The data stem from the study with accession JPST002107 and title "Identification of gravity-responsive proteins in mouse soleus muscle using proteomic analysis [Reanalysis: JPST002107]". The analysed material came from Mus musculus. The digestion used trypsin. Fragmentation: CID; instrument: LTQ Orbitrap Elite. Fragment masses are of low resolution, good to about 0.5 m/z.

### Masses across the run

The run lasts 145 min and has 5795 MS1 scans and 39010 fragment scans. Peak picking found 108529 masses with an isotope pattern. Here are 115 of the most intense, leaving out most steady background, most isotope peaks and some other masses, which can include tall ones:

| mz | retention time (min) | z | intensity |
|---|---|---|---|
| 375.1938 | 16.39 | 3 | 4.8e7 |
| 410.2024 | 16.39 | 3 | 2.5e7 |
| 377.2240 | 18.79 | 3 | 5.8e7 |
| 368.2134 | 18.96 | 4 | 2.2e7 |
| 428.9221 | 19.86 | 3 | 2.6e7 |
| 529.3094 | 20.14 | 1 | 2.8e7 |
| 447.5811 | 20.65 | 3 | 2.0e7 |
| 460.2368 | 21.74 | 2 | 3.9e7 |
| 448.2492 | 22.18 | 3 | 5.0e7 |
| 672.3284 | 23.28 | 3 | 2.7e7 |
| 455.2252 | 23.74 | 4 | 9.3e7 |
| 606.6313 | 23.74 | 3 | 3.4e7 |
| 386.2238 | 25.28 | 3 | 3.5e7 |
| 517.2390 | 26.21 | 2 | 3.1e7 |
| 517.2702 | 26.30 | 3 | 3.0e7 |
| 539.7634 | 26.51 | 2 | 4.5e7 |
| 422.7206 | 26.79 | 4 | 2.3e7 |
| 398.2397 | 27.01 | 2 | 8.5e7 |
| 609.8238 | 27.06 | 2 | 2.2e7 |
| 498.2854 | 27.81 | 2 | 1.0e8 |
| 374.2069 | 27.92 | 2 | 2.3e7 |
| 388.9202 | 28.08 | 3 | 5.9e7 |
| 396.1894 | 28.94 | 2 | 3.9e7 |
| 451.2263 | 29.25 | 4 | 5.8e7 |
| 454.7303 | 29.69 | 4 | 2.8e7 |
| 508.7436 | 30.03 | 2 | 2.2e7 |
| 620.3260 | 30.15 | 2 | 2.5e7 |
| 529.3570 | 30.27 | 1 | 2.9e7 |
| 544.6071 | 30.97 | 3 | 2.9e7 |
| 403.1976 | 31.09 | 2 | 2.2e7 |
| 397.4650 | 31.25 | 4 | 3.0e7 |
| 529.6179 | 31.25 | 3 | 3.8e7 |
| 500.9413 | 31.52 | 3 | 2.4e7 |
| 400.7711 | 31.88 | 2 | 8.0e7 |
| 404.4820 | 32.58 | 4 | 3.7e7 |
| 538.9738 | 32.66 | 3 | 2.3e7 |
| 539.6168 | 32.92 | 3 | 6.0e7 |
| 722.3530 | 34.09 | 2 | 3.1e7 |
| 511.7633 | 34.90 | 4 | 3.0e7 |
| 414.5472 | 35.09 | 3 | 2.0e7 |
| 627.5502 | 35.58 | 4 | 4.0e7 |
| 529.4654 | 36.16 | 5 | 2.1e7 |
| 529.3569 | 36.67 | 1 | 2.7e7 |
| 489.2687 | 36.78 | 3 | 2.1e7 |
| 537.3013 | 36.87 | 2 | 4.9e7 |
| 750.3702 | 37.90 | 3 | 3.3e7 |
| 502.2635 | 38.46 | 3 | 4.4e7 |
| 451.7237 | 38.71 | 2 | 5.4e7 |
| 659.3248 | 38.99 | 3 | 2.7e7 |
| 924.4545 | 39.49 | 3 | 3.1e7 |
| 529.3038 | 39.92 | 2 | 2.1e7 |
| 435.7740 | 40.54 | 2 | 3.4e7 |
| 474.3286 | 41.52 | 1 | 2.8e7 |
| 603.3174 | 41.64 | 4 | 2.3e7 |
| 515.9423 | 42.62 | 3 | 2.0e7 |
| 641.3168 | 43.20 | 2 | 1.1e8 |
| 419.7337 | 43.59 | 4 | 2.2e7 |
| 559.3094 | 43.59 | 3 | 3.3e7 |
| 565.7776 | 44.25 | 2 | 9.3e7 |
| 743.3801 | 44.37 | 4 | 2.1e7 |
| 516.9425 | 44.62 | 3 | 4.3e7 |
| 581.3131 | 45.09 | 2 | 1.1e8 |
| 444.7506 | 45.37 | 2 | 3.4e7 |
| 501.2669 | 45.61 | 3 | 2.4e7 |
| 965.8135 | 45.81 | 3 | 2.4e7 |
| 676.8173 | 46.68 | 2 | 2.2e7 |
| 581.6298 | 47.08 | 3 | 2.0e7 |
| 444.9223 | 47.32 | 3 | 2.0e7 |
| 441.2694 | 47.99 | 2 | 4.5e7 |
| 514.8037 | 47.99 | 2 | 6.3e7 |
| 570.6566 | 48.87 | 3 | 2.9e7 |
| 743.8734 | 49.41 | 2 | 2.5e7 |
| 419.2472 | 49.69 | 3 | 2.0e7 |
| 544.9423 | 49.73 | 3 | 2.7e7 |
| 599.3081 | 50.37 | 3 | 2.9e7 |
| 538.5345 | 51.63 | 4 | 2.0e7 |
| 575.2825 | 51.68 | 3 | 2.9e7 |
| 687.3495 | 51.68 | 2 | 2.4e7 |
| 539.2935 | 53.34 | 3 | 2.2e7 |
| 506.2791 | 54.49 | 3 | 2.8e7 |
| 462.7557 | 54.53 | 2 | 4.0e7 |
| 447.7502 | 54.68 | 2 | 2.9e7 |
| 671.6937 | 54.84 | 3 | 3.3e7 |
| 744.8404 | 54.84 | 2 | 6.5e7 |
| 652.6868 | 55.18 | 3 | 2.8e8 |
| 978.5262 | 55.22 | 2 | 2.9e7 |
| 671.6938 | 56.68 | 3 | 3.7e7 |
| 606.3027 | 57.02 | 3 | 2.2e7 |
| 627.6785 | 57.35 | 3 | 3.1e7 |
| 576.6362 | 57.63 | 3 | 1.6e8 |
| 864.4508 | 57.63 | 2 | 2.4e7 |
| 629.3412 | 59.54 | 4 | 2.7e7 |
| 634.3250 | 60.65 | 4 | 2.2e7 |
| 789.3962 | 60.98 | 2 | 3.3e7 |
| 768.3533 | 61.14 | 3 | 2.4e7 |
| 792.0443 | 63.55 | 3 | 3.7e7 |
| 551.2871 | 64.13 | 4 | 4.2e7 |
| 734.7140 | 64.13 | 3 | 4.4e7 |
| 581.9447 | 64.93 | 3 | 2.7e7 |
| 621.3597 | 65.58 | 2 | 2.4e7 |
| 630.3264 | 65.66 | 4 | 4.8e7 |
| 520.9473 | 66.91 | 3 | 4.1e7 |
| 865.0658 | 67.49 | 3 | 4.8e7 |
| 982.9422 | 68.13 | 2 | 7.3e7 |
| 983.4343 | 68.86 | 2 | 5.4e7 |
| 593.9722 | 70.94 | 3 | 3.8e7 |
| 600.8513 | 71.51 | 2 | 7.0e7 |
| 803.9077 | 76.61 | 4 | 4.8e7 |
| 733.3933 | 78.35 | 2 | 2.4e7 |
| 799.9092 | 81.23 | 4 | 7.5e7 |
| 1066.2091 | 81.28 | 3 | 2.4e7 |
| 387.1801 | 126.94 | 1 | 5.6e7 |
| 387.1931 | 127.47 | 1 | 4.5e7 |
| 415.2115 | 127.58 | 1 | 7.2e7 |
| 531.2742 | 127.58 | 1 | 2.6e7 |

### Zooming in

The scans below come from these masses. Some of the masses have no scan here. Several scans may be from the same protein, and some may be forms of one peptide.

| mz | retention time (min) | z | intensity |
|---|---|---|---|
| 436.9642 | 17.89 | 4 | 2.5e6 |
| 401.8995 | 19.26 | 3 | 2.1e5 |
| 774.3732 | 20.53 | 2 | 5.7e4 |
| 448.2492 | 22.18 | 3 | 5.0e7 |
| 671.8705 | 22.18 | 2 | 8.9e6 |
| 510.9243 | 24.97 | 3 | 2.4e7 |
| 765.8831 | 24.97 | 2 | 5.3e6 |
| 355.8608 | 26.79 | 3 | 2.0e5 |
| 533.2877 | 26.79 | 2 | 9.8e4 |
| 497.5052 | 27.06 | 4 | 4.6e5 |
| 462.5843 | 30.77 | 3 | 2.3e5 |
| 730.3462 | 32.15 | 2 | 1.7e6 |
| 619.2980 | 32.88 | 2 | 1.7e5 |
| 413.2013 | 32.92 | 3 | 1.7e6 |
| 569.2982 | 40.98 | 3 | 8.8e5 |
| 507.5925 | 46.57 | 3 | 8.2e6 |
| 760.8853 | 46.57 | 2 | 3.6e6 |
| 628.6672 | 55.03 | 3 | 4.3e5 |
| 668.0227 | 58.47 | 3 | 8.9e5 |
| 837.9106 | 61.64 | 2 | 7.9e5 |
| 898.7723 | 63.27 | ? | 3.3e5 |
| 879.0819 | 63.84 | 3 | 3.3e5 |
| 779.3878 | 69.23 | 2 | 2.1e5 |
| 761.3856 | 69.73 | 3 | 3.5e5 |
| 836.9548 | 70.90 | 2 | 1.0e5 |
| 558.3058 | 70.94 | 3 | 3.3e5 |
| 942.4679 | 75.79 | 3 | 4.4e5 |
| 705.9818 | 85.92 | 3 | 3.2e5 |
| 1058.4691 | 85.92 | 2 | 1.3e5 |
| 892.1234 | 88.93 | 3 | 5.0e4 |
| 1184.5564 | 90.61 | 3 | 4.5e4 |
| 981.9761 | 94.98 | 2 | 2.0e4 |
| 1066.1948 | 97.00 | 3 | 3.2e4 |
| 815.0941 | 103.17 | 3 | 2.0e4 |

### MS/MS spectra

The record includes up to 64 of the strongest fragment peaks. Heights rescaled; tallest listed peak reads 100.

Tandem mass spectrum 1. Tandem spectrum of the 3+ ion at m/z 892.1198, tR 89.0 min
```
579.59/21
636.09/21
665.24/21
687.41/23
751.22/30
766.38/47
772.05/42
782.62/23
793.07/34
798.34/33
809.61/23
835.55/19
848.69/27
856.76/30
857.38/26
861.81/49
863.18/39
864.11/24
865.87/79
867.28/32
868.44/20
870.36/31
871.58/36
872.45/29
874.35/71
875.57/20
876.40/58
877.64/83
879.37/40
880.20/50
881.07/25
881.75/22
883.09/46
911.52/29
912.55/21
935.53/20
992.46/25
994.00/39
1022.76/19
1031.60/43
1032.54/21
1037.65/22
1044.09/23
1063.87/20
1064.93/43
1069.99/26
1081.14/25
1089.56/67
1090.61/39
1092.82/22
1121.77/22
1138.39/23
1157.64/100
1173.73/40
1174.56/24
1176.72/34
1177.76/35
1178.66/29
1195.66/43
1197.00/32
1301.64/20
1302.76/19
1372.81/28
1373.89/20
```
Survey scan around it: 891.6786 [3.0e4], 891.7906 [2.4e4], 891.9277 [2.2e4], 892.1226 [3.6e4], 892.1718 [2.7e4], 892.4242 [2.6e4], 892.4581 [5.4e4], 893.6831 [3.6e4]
Identified fragments: 766.38 is y(5), 880.20 is y(6), 871.58 is y(13)²⁺, 992.46 is y(15)²⁺, 1138.39 is y(17)²⁺, 881.07 is y(6) 13C
Rank 1: LREYQLEGMNWLLFNWYNRK selected as M+1
Probability: 65%
Other contenders: none found
Protein: Chromodomain-helicase-DNA-binding protein 6 (Chd6, A3KFM7), if the peptide is right

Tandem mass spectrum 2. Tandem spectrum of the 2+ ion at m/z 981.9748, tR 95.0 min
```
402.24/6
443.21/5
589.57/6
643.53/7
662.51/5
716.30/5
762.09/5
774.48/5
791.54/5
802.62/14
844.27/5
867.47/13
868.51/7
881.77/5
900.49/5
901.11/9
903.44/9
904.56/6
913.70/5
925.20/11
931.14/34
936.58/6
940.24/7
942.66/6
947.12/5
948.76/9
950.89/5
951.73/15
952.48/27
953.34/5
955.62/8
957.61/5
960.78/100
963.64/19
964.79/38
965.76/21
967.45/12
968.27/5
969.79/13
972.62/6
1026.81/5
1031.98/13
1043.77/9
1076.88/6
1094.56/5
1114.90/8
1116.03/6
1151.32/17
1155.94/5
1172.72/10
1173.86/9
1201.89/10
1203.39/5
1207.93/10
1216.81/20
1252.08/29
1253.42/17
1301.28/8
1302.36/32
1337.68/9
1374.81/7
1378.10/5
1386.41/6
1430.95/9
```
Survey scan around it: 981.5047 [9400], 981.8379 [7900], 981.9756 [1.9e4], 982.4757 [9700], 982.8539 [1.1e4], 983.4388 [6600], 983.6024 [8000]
Identified fragments: 589.57 is y(5), 802.62 is y(7), 1043.77 is y(9), 1172.72 is y(10), 1430.95 is y(12), 662.51 is b(5), 791.54 is b(6), 1374.81 is b(11), 913.70 is y(8)-NH3, 1026.81 is y(9)-NH3, 402.24 is b(3)-H2O, 1173.86 is y(10) 13C
Rank 1: [Carbamyl]-C[Carbamidomethyl]SELEEELKNVTNNLK
Probability: 35%
Other contenders: none found
Protein: Tropomyosin alpha-3 chain (Tpm3, P21107), if the peptide is right

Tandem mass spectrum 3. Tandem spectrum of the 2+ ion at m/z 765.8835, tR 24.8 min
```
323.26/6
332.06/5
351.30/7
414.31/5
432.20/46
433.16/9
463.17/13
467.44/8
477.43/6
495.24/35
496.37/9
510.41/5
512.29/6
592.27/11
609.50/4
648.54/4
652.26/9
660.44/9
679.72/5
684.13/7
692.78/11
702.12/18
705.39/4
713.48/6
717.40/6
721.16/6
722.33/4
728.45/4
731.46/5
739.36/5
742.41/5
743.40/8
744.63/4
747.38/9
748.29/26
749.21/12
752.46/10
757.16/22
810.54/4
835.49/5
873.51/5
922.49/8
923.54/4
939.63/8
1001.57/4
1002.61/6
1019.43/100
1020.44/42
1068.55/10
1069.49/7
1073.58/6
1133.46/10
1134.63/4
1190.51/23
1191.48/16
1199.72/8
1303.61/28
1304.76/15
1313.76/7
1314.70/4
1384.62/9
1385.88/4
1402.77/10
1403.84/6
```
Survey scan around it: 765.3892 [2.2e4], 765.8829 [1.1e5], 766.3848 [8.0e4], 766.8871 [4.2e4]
Identified fragments: 332.06 is y(3), 463.17 is y(4), 592.27 is y(5), 721.16 is y(6), 835.49 is y(7), 1019.43 is y(9), 510.41 is y(9)²⁺, 1133.46 is y(10), 1190.51 is y(11), 1303.61 is y(12), 652.26 is y(12)²⁺, 1402.77 is y(13), 702.12 is y(13)²⁺, 512.29 is b(5), 609.50 is b(6), 810.54 is b(8), 1068.55 is b(10), 1384.62 is b(13), 1001.57 is y(9)-H2O, 323.26 is b(3)-H2O, 495.24 is b(5)-NH3, 692.78 is b(13)²⁺ or y(13)-H2O²⁺, 922.49 is b(9)-NH3 or y(8), 757.16 is parent-H2O²⁺, 496.37 is b(5)-NH3 13C, 1020.44 is y(9) 13C, 1069.49 is b(10) 13C, 1134.63 is y(10) 13C, 1191.48 is y(11) 13C, 1304.76 is y(12) 13C, 1403.84 is y(13) 13C
Rank 1: KVLGNPSNEEMNAK
Probability: 99%
Other contenders: none found
Protein: Myosin light chain 1/3, skeletal muscle isoform (Myl1, P05977)

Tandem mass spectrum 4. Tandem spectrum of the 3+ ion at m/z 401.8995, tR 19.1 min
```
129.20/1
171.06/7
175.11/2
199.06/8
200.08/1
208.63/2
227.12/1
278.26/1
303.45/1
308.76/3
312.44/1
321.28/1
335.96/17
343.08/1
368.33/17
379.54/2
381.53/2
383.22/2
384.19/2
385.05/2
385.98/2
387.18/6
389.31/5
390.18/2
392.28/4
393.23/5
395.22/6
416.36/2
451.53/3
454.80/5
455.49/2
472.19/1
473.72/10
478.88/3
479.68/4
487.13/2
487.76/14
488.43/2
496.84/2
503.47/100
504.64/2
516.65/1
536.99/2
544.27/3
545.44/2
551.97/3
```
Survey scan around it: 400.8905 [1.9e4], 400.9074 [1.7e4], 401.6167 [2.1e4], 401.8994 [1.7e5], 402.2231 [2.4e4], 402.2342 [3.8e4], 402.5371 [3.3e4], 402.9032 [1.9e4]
Identified fragments: 416.36 is y(4), 544.27 is y(5), 454.80 is y(9)²⁺, 503.47 is y(10)²⁺, 335.96 is y(10)³⁺, 551.97 is y(11)²⁺, 368.33 is y(11)³⁺, 199.06 is b(2), 393.23 is b(4), 171.06 is a(2)
Rank 1: TPPPVAPKPGSR
Probability: 99%
Other contenders: none found
Protein: Synaptopodin 2-like protein (Synpo2l, Q8BWB1)

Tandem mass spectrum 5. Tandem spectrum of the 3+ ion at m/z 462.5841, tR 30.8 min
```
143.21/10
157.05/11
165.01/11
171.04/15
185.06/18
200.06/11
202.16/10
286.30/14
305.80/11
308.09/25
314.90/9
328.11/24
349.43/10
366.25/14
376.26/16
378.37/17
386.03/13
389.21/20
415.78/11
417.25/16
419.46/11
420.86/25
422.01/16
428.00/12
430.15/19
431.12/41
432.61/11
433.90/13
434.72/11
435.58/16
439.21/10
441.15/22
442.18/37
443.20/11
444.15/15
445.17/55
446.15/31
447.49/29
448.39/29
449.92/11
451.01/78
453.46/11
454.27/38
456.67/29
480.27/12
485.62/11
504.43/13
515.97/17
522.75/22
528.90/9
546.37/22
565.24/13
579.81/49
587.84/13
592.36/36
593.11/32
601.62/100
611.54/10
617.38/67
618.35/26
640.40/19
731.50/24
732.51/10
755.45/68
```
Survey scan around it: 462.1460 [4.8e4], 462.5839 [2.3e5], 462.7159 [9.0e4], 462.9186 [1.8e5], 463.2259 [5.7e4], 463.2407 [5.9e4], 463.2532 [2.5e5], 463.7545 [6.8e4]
Identified fragments: 417.25 is y(3), 546.37 is y(4), 617.38 is y(5), 731.50 is y(6), 366.25 is y(6)²⁺, 601.62 is y(11)²⁺, 185.06 is b(2), 328.11 is b(7)²⁺, 420.86 is b(9)²⁺, 439.21 is b(5)-H2O or y(12)³⁺, 618.35 is y(5) 13C, 732.51 is y(6) 13C
Rank 1: ALGTNPTNAEVK[Carbamyl]K
Probability: 70%
Other contenders: ALGTNPTNAEVKK[Carbamyl] (prob. 20%)
Protein: Myosin light chain 1/3, skeletal muscle isoform (Myl1, P05977)

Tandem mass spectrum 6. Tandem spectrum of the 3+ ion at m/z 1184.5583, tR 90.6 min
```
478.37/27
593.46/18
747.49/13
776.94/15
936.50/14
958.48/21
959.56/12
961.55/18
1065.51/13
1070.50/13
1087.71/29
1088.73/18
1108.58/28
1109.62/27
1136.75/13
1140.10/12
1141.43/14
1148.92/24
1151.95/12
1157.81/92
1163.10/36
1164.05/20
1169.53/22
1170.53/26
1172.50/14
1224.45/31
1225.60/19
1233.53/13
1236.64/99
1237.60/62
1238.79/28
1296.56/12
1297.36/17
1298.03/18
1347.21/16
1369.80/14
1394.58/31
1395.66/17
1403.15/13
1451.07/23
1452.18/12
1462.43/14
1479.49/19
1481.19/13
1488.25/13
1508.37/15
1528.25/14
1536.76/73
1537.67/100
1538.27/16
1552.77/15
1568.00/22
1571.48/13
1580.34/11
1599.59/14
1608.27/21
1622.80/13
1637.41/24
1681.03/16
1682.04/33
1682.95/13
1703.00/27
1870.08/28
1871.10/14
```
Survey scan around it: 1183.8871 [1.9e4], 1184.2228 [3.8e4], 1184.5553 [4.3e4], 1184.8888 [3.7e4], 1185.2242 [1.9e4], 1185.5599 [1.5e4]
Identified fragments: 1537.67 is y(14), 1236.64 is y(23)²⁺, 1394.58 is b(25)²⁺
Rank 1: DNNLVRHLDAC[Carbamidomethyl]ETMGNATAIC[Carbamidomethyl]SDKTGTLTTNR selected as M+2
Probability: 30%
Other contenders: none found
Protein: Plasma membrane calcium-transporting ATPase 2 (Atp2b2, Q9R0K7), if the peptide is right

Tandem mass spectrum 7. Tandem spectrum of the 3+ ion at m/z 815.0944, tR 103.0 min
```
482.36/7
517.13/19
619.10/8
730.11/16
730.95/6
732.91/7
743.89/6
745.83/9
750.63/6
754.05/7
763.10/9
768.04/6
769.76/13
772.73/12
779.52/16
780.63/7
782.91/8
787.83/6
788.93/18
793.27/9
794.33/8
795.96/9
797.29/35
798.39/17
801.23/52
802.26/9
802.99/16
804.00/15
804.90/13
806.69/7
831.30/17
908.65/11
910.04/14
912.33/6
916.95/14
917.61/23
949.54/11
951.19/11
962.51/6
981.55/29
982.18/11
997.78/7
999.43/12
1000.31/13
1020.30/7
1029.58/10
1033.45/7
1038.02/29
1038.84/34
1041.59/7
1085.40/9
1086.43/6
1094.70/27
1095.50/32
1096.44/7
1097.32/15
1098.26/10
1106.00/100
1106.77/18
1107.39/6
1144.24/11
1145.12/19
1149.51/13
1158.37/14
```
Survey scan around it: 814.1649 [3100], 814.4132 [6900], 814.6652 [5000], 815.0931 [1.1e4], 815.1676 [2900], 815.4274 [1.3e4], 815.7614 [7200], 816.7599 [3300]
Identified fragments: 831.30 is y(14)²⁺, 916.95 is y(16)²⁺, 981.55 is y(17)²⁺, 1038.02 is y(18)²⁺, 1094.70 is y(19)²⁺, 1144.24 is y(20)²⁺, 482.36 is b(4), 1106.00 is b(19)²⁺
Rank 1: [Carbamyl]-LVIIEGDLERTEERAELAESK
Probability: 35%
Other contenders: none found
Protein: Tropomyosin alpha-3 chain (Tpm3, P21107), if the peptide is right

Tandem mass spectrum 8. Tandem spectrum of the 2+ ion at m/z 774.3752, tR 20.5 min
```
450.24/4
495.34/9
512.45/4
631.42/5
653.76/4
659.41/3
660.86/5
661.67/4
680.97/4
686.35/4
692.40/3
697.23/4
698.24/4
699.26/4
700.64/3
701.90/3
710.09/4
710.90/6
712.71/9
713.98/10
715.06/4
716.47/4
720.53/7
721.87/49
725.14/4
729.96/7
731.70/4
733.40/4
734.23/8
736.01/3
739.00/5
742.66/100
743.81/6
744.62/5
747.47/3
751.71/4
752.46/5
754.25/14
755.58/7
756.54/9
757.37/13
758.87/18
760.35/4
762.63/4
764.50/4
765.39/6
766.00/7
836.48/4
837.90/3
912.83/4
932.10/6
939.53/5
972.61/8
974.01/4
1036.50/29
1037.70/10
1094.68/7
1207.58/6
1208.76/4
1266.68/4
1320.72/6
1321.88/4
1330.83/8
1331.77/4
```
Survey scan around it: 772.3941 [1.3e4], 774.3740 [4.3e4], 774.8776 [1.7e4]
Identified fragments: 1036.50 is y(9), 1207.58 is y(11), 1320.72 is y(12), 512.45 is b(5), 1330.83 is b(12), 495.34 is b(5)-NH3, 1208.76 is y(11) 13C, 1321.88 is y(12) 13C, 1331.77 is b(12) 13C
Rank 1: KVLGNPSNEEM[Oxidation]N[Deamidated]AK
Probability: 30%
Other contenders: KVLGNPSN[Deamidated]EEM[Oxidation]NAK (prob. 5%); KVLGNP[Oxidation]SNEEMN[Deamidated]AK (prob. 5%)
Protein: Myosin light chain 1/3, skeletal muscle isoform (Myl1, P05977), if the peptide is right

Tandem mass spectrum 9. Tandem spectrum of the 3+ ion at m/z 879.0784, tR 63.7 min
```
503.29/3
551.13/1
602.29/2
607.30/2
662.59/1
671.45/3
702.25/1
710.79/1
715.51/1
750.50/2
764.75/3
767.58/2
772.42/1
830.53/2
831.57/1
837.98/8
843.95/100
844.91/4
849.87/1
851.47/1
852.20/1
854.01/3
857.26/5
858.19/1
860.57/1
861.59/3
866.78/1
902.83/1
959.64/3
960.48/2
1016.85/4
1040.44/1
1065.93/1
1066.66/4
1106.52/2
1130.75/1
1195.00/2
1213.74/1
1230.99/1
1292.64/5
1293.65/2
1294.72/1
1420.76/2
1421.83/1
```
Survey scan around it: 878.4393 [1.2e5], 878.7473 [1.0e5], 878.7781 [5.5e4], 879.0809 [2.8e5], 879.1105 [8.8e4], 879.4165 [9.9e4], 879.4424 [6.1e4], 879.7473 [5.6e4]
Identified fragments: 837.98 is y(16)-H2O²⁺, 959.64 is y(18)-H2O²⁺, 1016.85 is y(19)-H2O²⁺
Rank 1: RKLWDDQLASQTSSC[Carbamidomethyl]GPEANENK selected as M+1
Probability: 30%
Other contenders: none found

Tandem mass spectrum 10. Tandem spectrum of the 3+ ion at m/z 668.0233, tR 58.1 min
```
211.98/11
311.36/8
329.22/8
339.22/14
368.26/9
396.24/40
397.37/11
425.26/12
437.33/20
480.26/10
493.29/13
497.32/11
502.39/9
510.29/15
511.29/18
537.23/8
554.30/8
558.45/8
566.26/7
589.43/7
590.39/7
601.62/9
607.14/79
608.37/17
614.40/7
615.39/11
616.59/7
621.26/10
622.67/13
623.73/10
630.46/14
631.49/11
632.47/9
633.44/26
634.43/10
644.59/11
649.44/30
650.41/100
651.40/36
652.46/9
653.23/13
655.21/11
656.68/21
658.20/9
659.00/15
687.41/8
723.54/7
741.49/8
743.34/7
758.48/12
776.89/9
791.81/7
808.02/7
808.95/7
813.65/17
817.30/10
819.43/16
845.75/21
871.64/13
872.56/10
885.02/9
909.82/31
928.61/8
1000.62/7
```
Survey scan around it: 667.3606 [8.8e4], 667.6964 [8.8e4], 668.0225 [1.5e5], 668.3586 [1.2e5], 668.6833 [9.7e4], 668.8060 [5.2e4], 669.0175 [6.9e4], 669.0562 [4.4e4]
Identified fragments: -
Rank 1: not identified

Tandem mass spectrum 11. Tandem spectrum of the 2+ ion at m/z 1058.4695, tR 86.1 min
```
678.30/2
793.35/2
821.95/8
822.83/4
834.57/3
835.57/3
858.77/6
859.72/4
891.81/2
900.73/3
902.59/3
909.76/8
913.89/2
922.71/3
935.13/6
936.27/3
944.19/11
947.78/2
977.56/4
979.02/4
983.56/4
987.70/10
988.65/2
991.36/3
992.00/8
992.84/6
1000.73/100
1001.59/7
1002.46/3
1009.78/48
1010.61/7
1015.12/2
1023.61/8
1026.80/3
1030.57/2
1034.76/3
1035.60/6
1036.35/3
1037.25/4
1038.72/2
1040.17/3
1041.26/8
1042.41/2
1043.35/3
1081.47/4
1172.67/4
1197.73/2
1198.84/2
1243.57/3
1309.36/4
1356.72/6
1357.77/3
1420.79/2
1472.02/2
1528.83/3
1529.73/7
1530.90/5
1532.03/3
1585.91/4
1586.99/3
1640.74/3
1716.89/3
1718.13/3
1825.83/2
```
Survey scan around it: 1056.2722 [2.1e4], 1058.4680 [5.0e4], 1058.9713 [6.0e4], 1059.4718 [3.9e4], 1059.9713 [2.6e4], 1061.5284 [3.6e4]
Identified fragments: 1081.47 is y(9), 1640.74 is y(14), 1035.60 is b(9), 1172.67 is b(10), 1356.72 is b(12), 1585.91 is b(14), 1716.89 is b(15), 983.56 is y(9)-H3PO4, 902.59 is b(8)-H2O, 944.19 is b(17)-H3PO4²⁺, 1009.78 is parent-H3PO4²⁺, 1357.77 is b(12) 13C, 1586.99 is b(14) 13C
Rank 1: YKAISDELDHALNDMTS[Phospho]I
Probability: 85%
Other contenders: YKAISDELDHALNDMT[Phospho]SI (prob. 10%)
Protein: Tropomyosin alpha-3 chain (Tpm3, P21107)

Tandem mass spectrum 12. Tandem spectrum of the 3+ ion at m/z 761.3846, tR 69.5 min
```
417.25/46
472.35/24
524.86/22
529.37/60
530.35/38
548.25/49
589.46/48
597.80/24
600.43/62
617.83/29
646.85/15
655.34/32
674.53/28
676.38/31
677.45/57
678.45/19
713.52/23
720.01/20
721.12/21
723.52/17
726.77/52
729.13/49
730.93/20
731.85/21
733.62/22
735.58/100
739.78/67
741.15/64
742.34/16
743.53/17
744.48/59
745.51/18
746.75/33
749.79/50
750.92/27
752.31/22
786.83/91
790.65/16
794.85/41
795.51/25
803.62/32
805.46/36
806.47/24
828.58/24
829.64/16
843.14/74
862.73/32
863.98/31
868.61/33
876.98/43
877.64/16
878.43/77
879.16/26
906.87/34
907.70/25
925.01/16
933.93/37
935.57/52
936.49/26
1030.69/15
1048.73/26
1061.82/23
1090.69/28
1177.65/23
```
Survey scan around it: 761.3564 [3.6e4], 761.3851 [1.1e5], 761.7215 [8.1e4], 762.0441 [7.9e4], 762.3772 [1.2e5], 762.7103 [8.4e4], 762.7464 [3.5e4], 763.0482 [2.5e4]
Identified fragments: -
Rank 1: none found

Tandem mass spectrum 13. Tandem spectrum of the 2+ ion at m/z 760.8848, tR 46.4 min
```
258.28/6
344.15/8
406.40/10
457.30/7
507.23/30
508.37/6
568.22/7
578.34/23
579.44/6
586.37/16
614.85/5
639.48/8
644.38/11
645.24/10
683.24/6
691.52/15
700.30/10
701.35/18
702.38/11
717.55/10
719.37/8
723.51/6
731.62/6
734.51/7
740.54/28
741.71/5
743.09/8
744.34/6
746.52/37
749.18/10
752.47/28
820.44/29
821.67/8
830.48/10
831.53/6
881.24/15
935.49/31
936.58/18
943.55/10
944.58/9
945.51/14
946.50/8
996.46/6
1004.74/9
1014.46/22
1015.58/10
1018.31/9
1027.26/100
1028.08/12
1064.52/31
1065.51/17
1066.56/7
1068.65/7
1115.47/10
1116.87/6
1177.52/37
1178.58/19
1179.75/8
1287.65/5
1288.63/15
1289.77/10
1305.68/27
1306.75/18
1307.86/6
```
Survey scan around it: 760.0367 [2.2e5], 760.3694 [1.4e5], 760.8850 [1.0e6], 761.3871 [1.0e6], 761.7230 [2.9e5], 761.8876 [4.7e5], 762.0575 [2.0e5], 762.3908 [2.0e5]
Identified fragments: 507.23 is y(4), 578.34 is y(5), 691.52 is y(6), 820.44 is y(7), 935.49 is y(8), 1064.52 is y(9), 1177.52 is y(10), 1305.68 is y(11), 717.55 is y(12)²⁺, 344.15 is b(3), 457.30 is b(4), 586.37 is b(5), 701.35 is b(6), 830.48 is b(7), 943.55 is b(8), 1014.46 is b(9), 1115.47 is b(10), 258.28 is y(2)-NH3, 1287.65 is y(11)-H2O, 1288.63 is y(11)-NH3, 644.38 is y(11)-H2O²⁺, 568.22 is b(5)-H2O, 683.24 is b(6)-H2O, 996.46 is b(9)-H2O, 508.37 is y(4) 13C, 579.44 is y(5) 13C, 831.53 is b(7) 13C, 936.58 is y(8) 13C, 1015.58 is b(9) 13C, 1065.51 is y(9) 13C, 1178.58 is y(10) 13C, 1289.77 is y(11)-NH3 13C, 1306.75 is y(11) 13C
Rank 1: SKQLEDELATMQK
Probability: 99%
Other contenders: none found
Protein: Tropomyosin alpha-3 chain (Tpm3, P21107)

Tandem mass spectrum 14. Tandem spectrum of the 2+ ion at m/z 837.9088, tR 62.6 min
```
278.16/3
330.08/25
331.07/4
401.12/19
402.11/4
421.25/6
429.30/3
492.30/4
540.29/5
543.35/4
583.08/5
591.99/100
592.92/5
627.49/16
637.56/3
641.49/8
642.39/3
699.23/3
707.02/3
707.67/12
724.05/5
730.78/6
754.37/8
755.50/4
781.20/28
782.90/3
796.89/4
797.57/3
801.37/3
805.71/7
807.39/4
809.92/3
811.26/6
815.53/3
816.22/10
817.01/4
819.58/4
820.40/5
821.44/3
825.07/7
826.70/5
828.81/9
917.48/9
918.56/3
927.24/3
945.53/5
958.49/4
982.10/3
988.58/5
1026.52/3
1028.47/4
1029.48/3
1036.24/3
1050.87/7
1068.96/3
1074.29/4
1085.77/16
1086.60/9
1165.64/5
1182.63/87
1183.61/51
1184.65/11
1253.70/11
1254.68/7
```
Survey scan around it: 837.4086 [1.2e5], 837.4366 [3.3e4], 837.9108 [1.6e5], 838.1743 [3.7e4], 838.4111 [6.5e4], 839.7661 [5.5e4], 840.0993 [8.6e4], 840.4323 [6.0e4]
Identified fragments: 540.29 is y(4), 641.49 is y(5), 754.37 is y(6), 917.48 is y(7), 988.58 is y(8), 1085.77 is y(9), 543.35 is y(9)²⁺, 1182.63 is y(10), 591.99 is y(10)²⁺, 1253.70 is y(11), 627.49 is y(11)²⁺, 707.67 is y(12)²⁺, 781.20 is y(13)²⁺, 1165.64 is y(10)-NH3, 828.81 is parent-H2O²⁺, 642.39 is y(5) 13C, 755.50 is y(6) 13C, 918.56 is y(7) 13C, 1086.60 is y(9) 13C, 1183.61 is y(10) 13C
Rank 1: [Carbamyl]-AFC[Carbamidomethyl]APPAYLTHQQK
Probability: 85%
Other contenders: none found
Protein: NADH dehydrogenase [ubiquinone] 1 beta subcomplex subunit 9 (Ndufb9, Q9CQJ8)

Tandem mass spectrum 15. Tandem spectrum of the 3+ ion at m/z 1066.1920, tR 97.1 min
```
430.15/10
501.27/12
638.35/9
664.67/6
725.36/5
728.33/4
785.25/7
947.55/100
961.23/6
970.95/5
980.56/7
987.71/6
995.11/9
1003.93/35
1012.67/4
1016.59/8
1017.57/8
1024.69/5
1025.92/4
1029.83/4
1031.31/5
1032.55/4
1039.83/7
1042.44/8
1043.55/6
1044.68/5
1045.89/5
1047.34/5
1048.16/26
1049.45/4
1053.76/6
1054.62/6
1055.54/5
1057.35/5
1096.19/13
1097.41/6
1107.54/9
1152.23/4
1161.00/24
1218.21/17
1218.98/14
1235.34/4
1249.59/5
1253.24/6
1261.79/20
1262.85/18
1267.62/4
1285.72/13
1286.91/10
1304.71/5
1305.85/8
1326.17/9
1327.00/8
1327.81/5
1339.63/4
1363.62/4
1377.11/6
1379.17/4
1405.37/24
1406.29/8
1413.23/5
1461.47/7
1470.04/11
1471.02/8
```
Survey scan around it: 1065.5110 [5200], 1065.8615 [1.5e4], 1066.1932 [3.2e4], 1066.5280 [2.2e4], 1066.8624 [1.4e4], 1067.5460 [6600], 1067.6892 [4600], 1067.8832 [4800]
Identified fragments: 430.15 is y(4), 501.27 is y(5), 1003.93 is y(18)²⁺, 1096.19 is y(20)²⁺, 1161.00 is y(21)²⁺, 1218.21 is y(22)²⁺, 1261.79 is y(23)²⁺, 1326.17 is y(24)²⁺, 1405.37 is y(26)²⁺, 1470.04 is y(27)²⁺
Rank 1: EQEGTESDEGQLPQVLEELKDLQVAPGTR selected as M+1
Probability: 25%
Other contenders: EQEGTESDEGQLPQ[Deamidated]VLEELKDLQVAPGTR (prob. 25%); EQEGTESDEGQLPQVLEELKDLQ[Deamidated]VAPGTR (prob. 20%)
Protein: Obscurin (Obscn, A2AAJ9), if the peptide is right

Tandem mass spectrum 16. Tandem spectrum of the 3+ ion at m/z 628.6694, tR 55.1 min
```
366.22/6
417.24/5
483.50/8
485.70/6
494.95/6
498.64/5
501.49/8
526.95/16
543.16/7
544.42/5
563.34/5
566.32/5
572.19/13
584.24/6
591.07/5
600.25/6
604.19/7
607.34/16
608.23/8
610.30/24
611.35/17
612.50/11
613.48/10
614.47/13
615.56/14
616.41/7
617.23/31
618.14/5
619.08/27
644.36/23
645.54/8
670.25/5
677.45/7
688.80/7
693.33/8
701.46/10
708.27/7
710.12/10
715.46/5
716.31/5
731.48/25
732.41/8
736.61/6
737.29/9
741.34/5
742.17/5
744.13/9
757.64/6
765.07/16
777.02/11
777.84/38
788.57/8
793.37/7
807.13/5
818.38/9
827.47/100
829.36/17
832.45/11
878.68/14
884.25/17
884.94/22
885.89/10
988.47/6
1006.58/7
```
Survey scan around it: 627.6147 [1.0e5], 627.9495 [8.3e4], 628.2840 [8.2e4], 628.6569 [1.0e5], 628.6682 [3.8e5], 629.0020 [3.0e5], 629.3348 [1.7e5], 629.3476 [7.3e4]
Identified fragments: -
Rank 1: none found

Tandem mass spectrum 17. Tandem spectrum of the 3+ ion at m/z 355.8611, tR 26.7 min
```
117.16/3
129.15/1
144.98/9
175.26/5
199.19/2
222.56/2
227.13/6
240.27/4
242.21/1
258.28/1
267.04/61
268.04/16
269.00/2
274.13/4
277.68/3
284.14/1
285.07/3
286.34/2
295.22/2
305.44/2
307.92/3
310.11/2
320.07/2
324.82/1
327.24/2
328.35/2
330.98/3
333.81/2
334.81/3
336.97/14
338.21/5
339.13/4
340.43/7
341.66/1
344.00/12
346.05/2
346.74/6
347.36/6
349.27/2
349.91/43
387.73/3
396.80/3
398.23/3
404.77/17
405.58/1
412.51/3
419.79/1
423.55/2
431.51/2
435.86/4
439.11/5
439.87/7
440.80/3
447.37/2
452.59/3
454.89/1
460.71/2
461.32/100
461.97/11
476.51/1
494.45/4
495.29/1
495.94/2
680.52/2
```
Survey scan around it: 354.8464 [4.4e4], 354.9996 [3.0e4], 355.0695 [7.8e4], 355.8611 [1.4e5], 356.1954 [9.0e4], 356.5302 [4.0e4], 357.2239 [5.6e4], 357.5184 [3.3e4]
Identified fragments: 175.26 is y(1), 274.13 is y(2), 349.91 is parent-H2O³⁺
Rank 1: KGAESYVGVR
Probability: 90%
Other contenders: none found
Protein: Centriolin (Cntrl, A2AL36)

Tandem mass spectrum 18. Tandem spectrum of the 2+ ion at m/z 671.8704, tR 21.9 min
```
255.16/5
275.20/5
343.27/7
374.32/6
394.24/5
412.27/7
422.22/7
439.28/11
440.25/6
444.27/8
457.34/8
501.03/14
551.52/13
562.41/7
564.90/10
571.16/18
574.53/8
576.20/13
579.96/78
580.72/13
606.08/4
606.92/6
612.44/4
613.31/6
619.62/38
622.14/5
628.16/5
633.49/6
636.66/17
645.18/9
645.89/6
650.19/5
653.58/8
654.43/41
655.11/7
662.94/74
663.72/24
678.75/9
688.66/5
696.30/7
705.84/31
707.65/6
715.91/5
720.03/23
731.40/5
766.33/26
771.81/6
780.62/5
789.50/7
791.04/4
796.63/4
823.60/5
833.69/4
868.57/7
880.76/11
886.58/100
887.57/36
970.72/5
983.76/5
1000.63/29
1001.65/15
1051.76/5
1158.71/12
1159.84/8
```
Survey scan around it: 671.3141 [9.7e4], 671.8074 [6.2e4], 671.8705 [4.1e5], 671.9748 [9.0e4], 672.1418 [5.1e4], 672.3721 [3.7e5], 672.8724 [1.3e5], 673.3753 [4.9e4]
Identified fragments: 275.20 is y(2), 374.32 is y(3), 574.53 is y(5), 688.66 is y(6), 789.50 is y(7), 886.58 is y(8), 1000.63 is y(9), 501.03 is y(9)²⁺, 551.52 is y(10)²⁺, 1158.71 is y(11), 579.96 is y(11)²⁺, 636.66 is y(12)²⁺, 343.27 is b(4), 457.34 is b(5), 868.57 is y(8)-H2O, 571.16 is y(11)-H2O²⁺, 439.28 is b(5)-H2O, 823.60 is b(9)-NH3, 662.94 is parent-H2O²⁺, 887.57 is y(8) 13C, 1001.65 is y(9) 13C, 1159.84 is y(11) 13C
Rank 1: ALGTNPTNAEVKK
Probability: 99%
Other contenders: none found
Protein: Myosin light chain 1/3, skeletal muscle isoform (Myl1, P05977)

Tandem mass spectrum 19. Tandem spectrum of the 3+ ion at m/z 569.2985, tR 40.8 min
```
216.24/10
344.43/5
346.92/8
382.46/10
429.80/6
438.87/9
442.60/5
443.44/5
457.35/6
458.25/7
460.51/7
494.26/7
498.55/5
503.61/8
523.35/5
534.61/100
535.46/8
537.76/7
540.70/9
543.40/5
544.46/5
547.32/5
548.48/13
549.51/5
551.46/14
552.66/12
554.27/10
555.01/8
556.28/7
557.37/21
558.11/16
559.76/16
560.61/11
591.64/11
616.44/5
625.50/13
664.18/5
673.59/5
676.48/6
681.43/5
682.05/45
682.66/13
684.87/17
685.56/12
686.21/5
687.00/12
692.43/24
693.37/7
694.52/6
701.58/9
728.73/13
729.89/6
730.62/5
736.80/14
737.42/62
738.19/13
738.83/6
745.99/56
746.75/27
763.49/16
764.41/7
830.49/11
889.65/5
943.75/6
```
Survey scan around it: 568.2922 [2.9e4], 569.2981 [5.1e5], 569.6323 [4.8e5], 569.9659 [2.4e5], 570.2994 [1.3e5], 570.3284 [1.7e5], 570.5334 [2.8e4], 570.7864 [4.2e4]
Against scan 13, the neutral mass is about 185.12 Da heavier. Recurring here: scan 13's b(4), b(6) and b(7). Moved by the same mass: scan 13's y(4) to 692.43 (y(5) here), y(5) to 763.49 (y(6) here).
Identified fragments: 460.51 is y(3), 692.43 is y(5), 346.92 is y(5)²⁺, 763.49 is y(6), 382.46 is y(6)²⁺, 438.87 is y(7)²⁺, 503.61 is y(8)²⁺, 625.50 is y(10)²⁺, 682.05 is y(11)²⁺, 745.99 is y(12)²⁺, 540.70 is y(13)³⁺, 216.24 is b(2), 457.35 is b(4), 701.58 is b(6), 830.49 is b(7), 693.37 is y(5) 13C, 764.41 is y(6) 13C
Rank 1: SKQLEDELATMQK[Carbamidomethyl]K
Probability: 65%
Other contenders: SKQLEDELATMQKK[Carbamidomethyl] (prob. 5%)
Protein: Tropomyosin alpha-3 chain (Tpm3, P21107), if the peptide is right

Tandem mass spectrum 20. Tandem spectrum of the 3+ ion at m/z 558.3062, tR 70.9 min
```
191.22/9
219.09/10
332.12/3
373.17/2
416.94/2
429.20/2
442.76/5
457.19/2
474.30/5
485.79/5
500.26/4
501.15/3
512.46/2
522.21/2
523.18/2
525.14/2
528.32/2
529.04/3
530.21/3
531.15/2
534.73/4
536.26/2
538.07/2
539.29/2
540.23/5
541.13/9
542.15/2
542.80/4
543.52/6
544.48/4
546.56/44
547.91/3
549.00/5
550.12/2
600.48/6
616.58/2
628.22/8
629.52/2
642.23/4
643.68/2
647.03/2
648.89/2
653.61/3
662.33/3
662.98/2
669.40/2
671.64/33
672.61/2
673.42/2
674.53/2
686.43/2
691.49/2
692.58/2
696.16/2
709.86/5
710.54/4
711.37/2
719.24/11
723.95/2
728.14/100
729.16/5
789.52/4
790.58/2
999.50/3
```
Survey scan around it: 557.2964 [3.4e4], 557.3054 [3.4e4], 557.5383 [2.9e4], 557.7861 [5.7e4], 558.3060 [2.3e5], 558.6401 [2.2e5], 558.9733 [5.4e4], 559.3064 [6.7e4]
Identified fragments: 373.17 is y(3), 474.30 is y(4), 674.53 is y(6), 789.52 is y(7), 671.64 is y(12)²⁺, 728.14 is y(13)²⁺, 219.09 is b(2), 332.12 is b(3), 442.76 is b(8)²⁺, 999.50 is b(9), 500.26 is b(9)²⁺, 600.48 is b(11)²⁺, 191.22 is a(2), 719.24 is y(13)-H2O²⁺ or y(13)-NH3²⁺, 790.58 is y(7) 13C
Rank 1: AFLSSHLQDLSTVVR
Probability: 99%
Other contenders: none found
Protein: Collagen alpha-1(XV) chain (Col15a1, O35206)

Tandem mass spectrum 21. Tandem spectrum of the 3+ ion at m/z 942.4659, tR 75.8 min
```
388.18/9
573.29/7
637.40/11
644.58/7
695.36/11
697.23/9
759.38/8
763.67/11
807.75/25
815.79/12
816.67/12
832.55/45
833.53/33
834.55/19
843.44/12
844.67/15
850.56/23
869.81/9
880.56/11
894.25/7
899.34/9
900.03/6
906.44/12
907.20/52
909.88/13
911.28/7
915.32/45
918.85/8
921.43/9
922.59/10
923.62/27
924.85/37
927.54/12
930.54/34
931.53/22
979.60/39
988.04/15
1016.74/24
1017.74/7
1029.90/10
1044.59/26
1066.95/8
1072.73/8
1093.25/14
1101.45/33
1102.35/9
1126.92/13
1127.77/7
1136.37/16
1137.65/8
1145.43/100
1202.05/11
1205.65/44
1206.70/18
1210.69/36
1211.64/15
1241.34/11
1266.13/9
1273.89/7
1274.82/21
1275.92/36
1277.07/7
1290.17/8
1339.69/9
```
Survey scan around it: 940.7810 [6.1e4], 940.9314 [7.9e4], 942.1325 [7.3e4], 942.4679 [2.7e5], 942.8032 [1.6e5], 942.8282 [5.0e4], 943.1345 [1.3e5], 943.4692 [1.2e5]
Identified fragments: 644.58 is y(5), 832.55 is y(7), 1016.74 is y(9), 573.29 is y(10)²⁺, 1273.89 is y(11), 637.40 is y(11)²⁺, 759.38 is y(13)²⁺, 815.79 is y(14)²⁺, 923.62 is y(16)²⁺, 988.04 is y(17)²⁺, 1044.59 is y(18)²⁺, 1101.45 is y(19)²⁺, 1145.43 is y(20)²⁺, 1210.69 is y(21)²⁺, 850.56 is y(22)³⁺, 927.54 is y(8)-H2O, 388.18 is b(3)-H2O or y(6)²⁺, 807.75 is y(21)³⁺ or y(14)-NH3²⁺, 1017.74 is y(9) 13C
Rank 1: EFEMSNLQ[Deamidated]SKIEDEQALGMQLQKK
Probability: 55%
Other contenders: EFEMSNLQSKIEDEQ[Deamidated]ALGMQLQKK (prob. 30%)
Protein: Myosin-1 (Myh1, Q5SX40) (or a close relative)

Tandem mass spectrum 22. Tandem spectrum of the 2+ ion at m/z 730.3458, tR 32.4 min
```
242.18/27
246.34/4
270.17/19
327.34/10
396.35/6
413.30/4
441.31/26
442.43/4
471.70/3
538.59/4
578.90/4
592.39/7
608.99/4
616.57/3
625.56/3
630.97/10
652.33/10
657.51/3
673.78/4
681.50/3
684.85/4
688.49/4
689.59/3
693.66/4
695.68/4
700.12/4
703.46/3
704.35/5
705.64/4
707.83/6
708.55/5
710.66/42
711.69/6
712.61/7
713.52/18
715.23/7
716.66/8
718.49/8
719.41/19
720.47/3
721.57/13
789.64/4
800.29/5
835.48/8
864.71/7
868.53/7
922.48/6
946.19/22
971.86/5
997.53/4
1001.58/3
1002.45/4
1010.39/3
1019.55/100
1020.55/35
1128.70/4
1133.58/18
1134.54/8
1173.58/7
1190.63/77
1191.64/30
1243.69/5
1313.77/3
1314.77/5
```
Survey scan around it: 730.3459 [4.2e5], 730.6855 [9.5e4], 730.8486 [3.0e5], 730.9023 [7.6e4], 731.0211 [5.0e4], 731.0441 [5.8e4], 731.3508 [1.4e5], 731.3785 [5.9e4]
Relative to scan 3, the neutral mass is about 71.08 Da lighter. The peaks in common include that scan's y(5), y(7), y(9), y(10), y(11) and y(12)²⁺. Moved by the same mass: scan 3's b(5) to 441.31 (b(4) here), b(10) to 997.53 (b(9) here), b(13) to 1313.77 (b(12) here).
Identified fragments: 592.39 is y(5), 835.48 is y(7), 922.48 is y(8), 1019.55 is y(9), 1133.58 is y(10), 1190.63 is y(11), 652.33 is y(12)²⁺, 270.17 is b(2), 327.34 is b(3), 441.31 is b(4), 625.56 is b(6), 868.53 is b(8), 997.53 is b(9), 1128.70 is b(10), 1313.77 is b(12), 703.46 is y(6)-H2O, 704.35 is y(6)-NH3, 1001.58 is y(9)-H2O, 1002.45 is y(9)-NH3, 1173.58 is y(11)-NH3, 242.18 is a(2), 413.30 is a(4), 442.43 is b(4) 13C, 1020.55 is y(9) 13C, 1134.54 is y(10) 13C, 1191.64 is y(11) 13C
Rank 1: [Carbamidomethyl]-VLGNPSNEEMNAK
Probability: 85%
Other contenders: none found
Protein: Myosin light chain 1/3, skeletal muscle isoform (Myl1, P05977)

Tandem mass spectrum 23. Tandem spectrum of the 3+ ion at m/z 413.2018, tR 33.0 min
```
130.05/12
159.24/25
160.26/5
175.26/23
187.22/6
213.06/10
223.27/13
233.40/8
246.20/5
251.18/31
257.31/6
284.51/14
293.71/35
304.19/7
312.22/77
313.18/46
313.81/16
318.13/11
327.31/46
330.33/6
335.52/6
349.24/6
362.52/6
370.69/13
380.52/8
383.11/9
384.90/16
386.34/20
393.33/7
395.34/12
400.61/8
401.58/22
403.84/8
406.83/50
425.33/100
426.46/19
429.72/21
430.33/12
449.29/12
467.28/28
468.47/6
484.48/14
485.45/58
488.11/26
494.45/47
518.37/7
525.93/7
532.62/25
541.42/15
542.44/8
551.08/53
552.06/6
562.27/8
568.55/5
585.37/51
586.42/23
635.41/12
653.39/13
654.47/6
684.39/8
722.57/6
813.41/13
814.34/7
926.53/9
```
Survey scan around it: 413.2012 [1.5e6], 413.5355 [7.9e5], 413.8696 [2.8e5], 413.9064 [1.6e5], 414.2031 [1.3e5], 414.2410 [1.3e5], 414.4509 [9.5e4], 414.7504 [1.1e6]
Identified fragments: 175.26 is y(1), 312.22 is y(2), 425.33 is y(3), 585.37 is y(4), 386.34 is y(5)²⁺, 429.72 is y(6)²⁺, 494.45 is y(7)²⁺, 551.08 is y(8)²⁺, 251.18 is b(2), 467.28 is b(4), 653.39 is b(5), 327.31 is b(5)²⁺, 813.41 is b(6), 926.53 is b(7), 532.62 is b(8)²⁺, 485.45 is y(7)-H2O²⁺, 449.29 is b(4)-H2O, 223.27 is a(2), 159.24 is imm W, 426.46 is y(3) 13C, 468.47 is b(4) 13C, 586.42 is y(4) 13C, 654.47 is b(5) 13C, 814.34 is b(6) 13C
Rank 1: HLESWC[Carbamidomethyl]IHR
Probability: 99%
Other contenders: none found
Protein: NADH dehydrogenase [ubiquinone] 1 beta subcomplex subunit 9 (Ndufb9, Q9CQJ8)

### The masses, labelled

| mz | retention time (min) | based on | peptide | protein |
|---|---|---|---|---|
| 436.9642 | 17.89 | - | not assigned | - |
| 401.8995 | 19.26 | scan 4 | TPPPVAPKPGSR | Synpo2l |
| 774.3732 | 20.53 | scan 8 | KVLGNPSNEEM[Oxidation]N[Deamidated]AK (only a guess) | Myl1, if the peptide is right |
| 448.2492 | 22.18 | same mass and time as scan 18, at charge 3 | ALGTNPTNAEVKK | Myl1 |
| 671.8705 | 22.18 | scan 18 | ALGTNPTNAEVKK | Myl1 |
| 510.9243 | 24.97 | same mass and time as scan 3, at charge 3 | KVLGNPSNEEMNAK | Myl1 |
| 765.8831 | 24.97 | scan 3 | KVLGNPSNEEMNAK | Myl1 |
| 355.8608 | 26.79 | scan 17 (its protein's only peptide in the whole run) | KGAESYVGVR | Cntrl (rests on one peptide) |
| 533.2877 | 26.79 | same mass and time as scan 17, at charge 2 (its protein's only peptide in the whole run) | KGAESYVGVR | Cntrl (rests on one peptide) |
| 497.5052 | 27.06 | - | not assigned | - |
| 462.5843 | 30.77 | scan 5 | ALGTNPTNAEVK[Carbamyl]K (site uncertain) | Myl1 |
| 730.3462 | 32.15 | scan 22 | [Carbamidomethyl]-VLGNPSNEEMNAK | Myl1 |
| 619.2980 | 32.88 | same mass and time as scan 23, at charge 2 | HLESWC[Carbamidomethyl]IHR | Ndufb9 |
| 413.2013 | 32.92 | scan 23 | HLESWC[Carbamidomethyl]IHR | Ndufb9 |
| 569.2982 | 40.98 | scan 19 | SKQLEDELATMQK[Carbamidomethyl]K (uncertain) | Tpm3, if the peptide is right |
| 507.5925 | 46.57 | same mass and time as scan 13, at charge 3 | SKQLEDELATMQK | Tpm3 |
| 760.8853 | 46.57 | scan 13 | SKQLEDELATMQK | Tpm3 |
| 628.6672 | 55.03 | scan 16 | not assigned | - |
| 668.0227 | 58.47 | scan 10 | not assigned | - |
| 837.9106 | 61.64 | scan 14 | [Carbamyl]-AFC[Carbamidomethyl]APPAYLTHQQK | Ndufb9 |
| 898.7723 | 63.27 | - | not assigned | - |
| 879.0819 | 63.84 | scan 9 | RKLWDDQLASQTSSC[Carbamidomethyl]GPEANENK selected as M+1 (only a guess) | - |
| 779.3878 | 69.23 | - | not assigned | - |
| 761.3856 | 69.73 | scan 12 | not assigned | - |
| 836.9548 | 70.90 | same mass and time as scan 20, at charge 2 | AFLSSHLQDLSTVVR | Col15a1 |
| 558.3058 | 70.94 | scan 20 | AFLSSHLQDLSTVVR | Col15a1 |
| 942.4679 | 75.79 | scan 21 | EFEMSNLQ[Deamidated]SKIEDEQALGMQLQKK (site uncertain) | Myh1 (or a close relative) |
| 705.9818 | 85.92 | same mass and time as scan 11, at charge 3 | YKAISDELDHALNDMTS[Phospho]I (site uncertain) | Tpm3 |
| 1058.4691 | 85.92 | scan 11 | YKAISDELDHALNDMTS[Phospho]I (site uncertain) | Tpm3 |
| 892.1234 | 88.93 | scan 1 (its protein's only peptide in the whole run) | LREYQLEGMNWLLFNWYNRK selected as M+1 (uncertain) | Chd6, if the peptide is right (rests on one peptide) |
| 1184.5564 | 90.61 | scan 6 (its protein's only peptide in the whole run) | DNNLVRHLDAC[Carbamidomethyl]ETMGNATAIC[Carbamidomethyl]SDKTGTLTTNR selected as M+2 (only a guess) | Atp2b2, if the peptide is right (rests on one peptide) |
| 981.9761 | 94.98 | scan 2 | [Carbamyl]-C[Carbamidomethyl]SELEEELKNVTNNLK (only a guess) | Tpm3, if the peptide is right |
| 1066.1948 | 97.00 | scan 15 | EQEGTESDEGQLPQVLEELKDLQVAPGTR selected as M+1 (only a guess) | Obscn, if the peptide is right |
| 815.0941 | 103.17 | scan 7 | [Carbamyl]-LVIIEGDLERTEERAELAESK (only a guess) | Tpm3, if the peptide is right |

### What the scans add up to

- Scans 3, 5, 18 and 22: 3 peptides of Myosin light chain 1/3, skeletal muscle isoform (Myl1, P05977). These scans cover residues 75-100 of its 188 residues. Scan 8 may belong here too.
- Scans 11 and 13: 2 peptides of Tropomyosin alpha-3 chain (Tpm3, P21107). These scans cover residues 37-49 and 268-285 of its 285 residues. Scans 2, 7 and 19 may belong here too.
- Scans 14 and 23: 2 peptides of NADH dehydrogenase [ubiquinone] 1 beta subcomplex subunit 9 (Ndufb9, Q9CQJ8). These scans cover residues 2-15 and 26-34 of its 179 residues.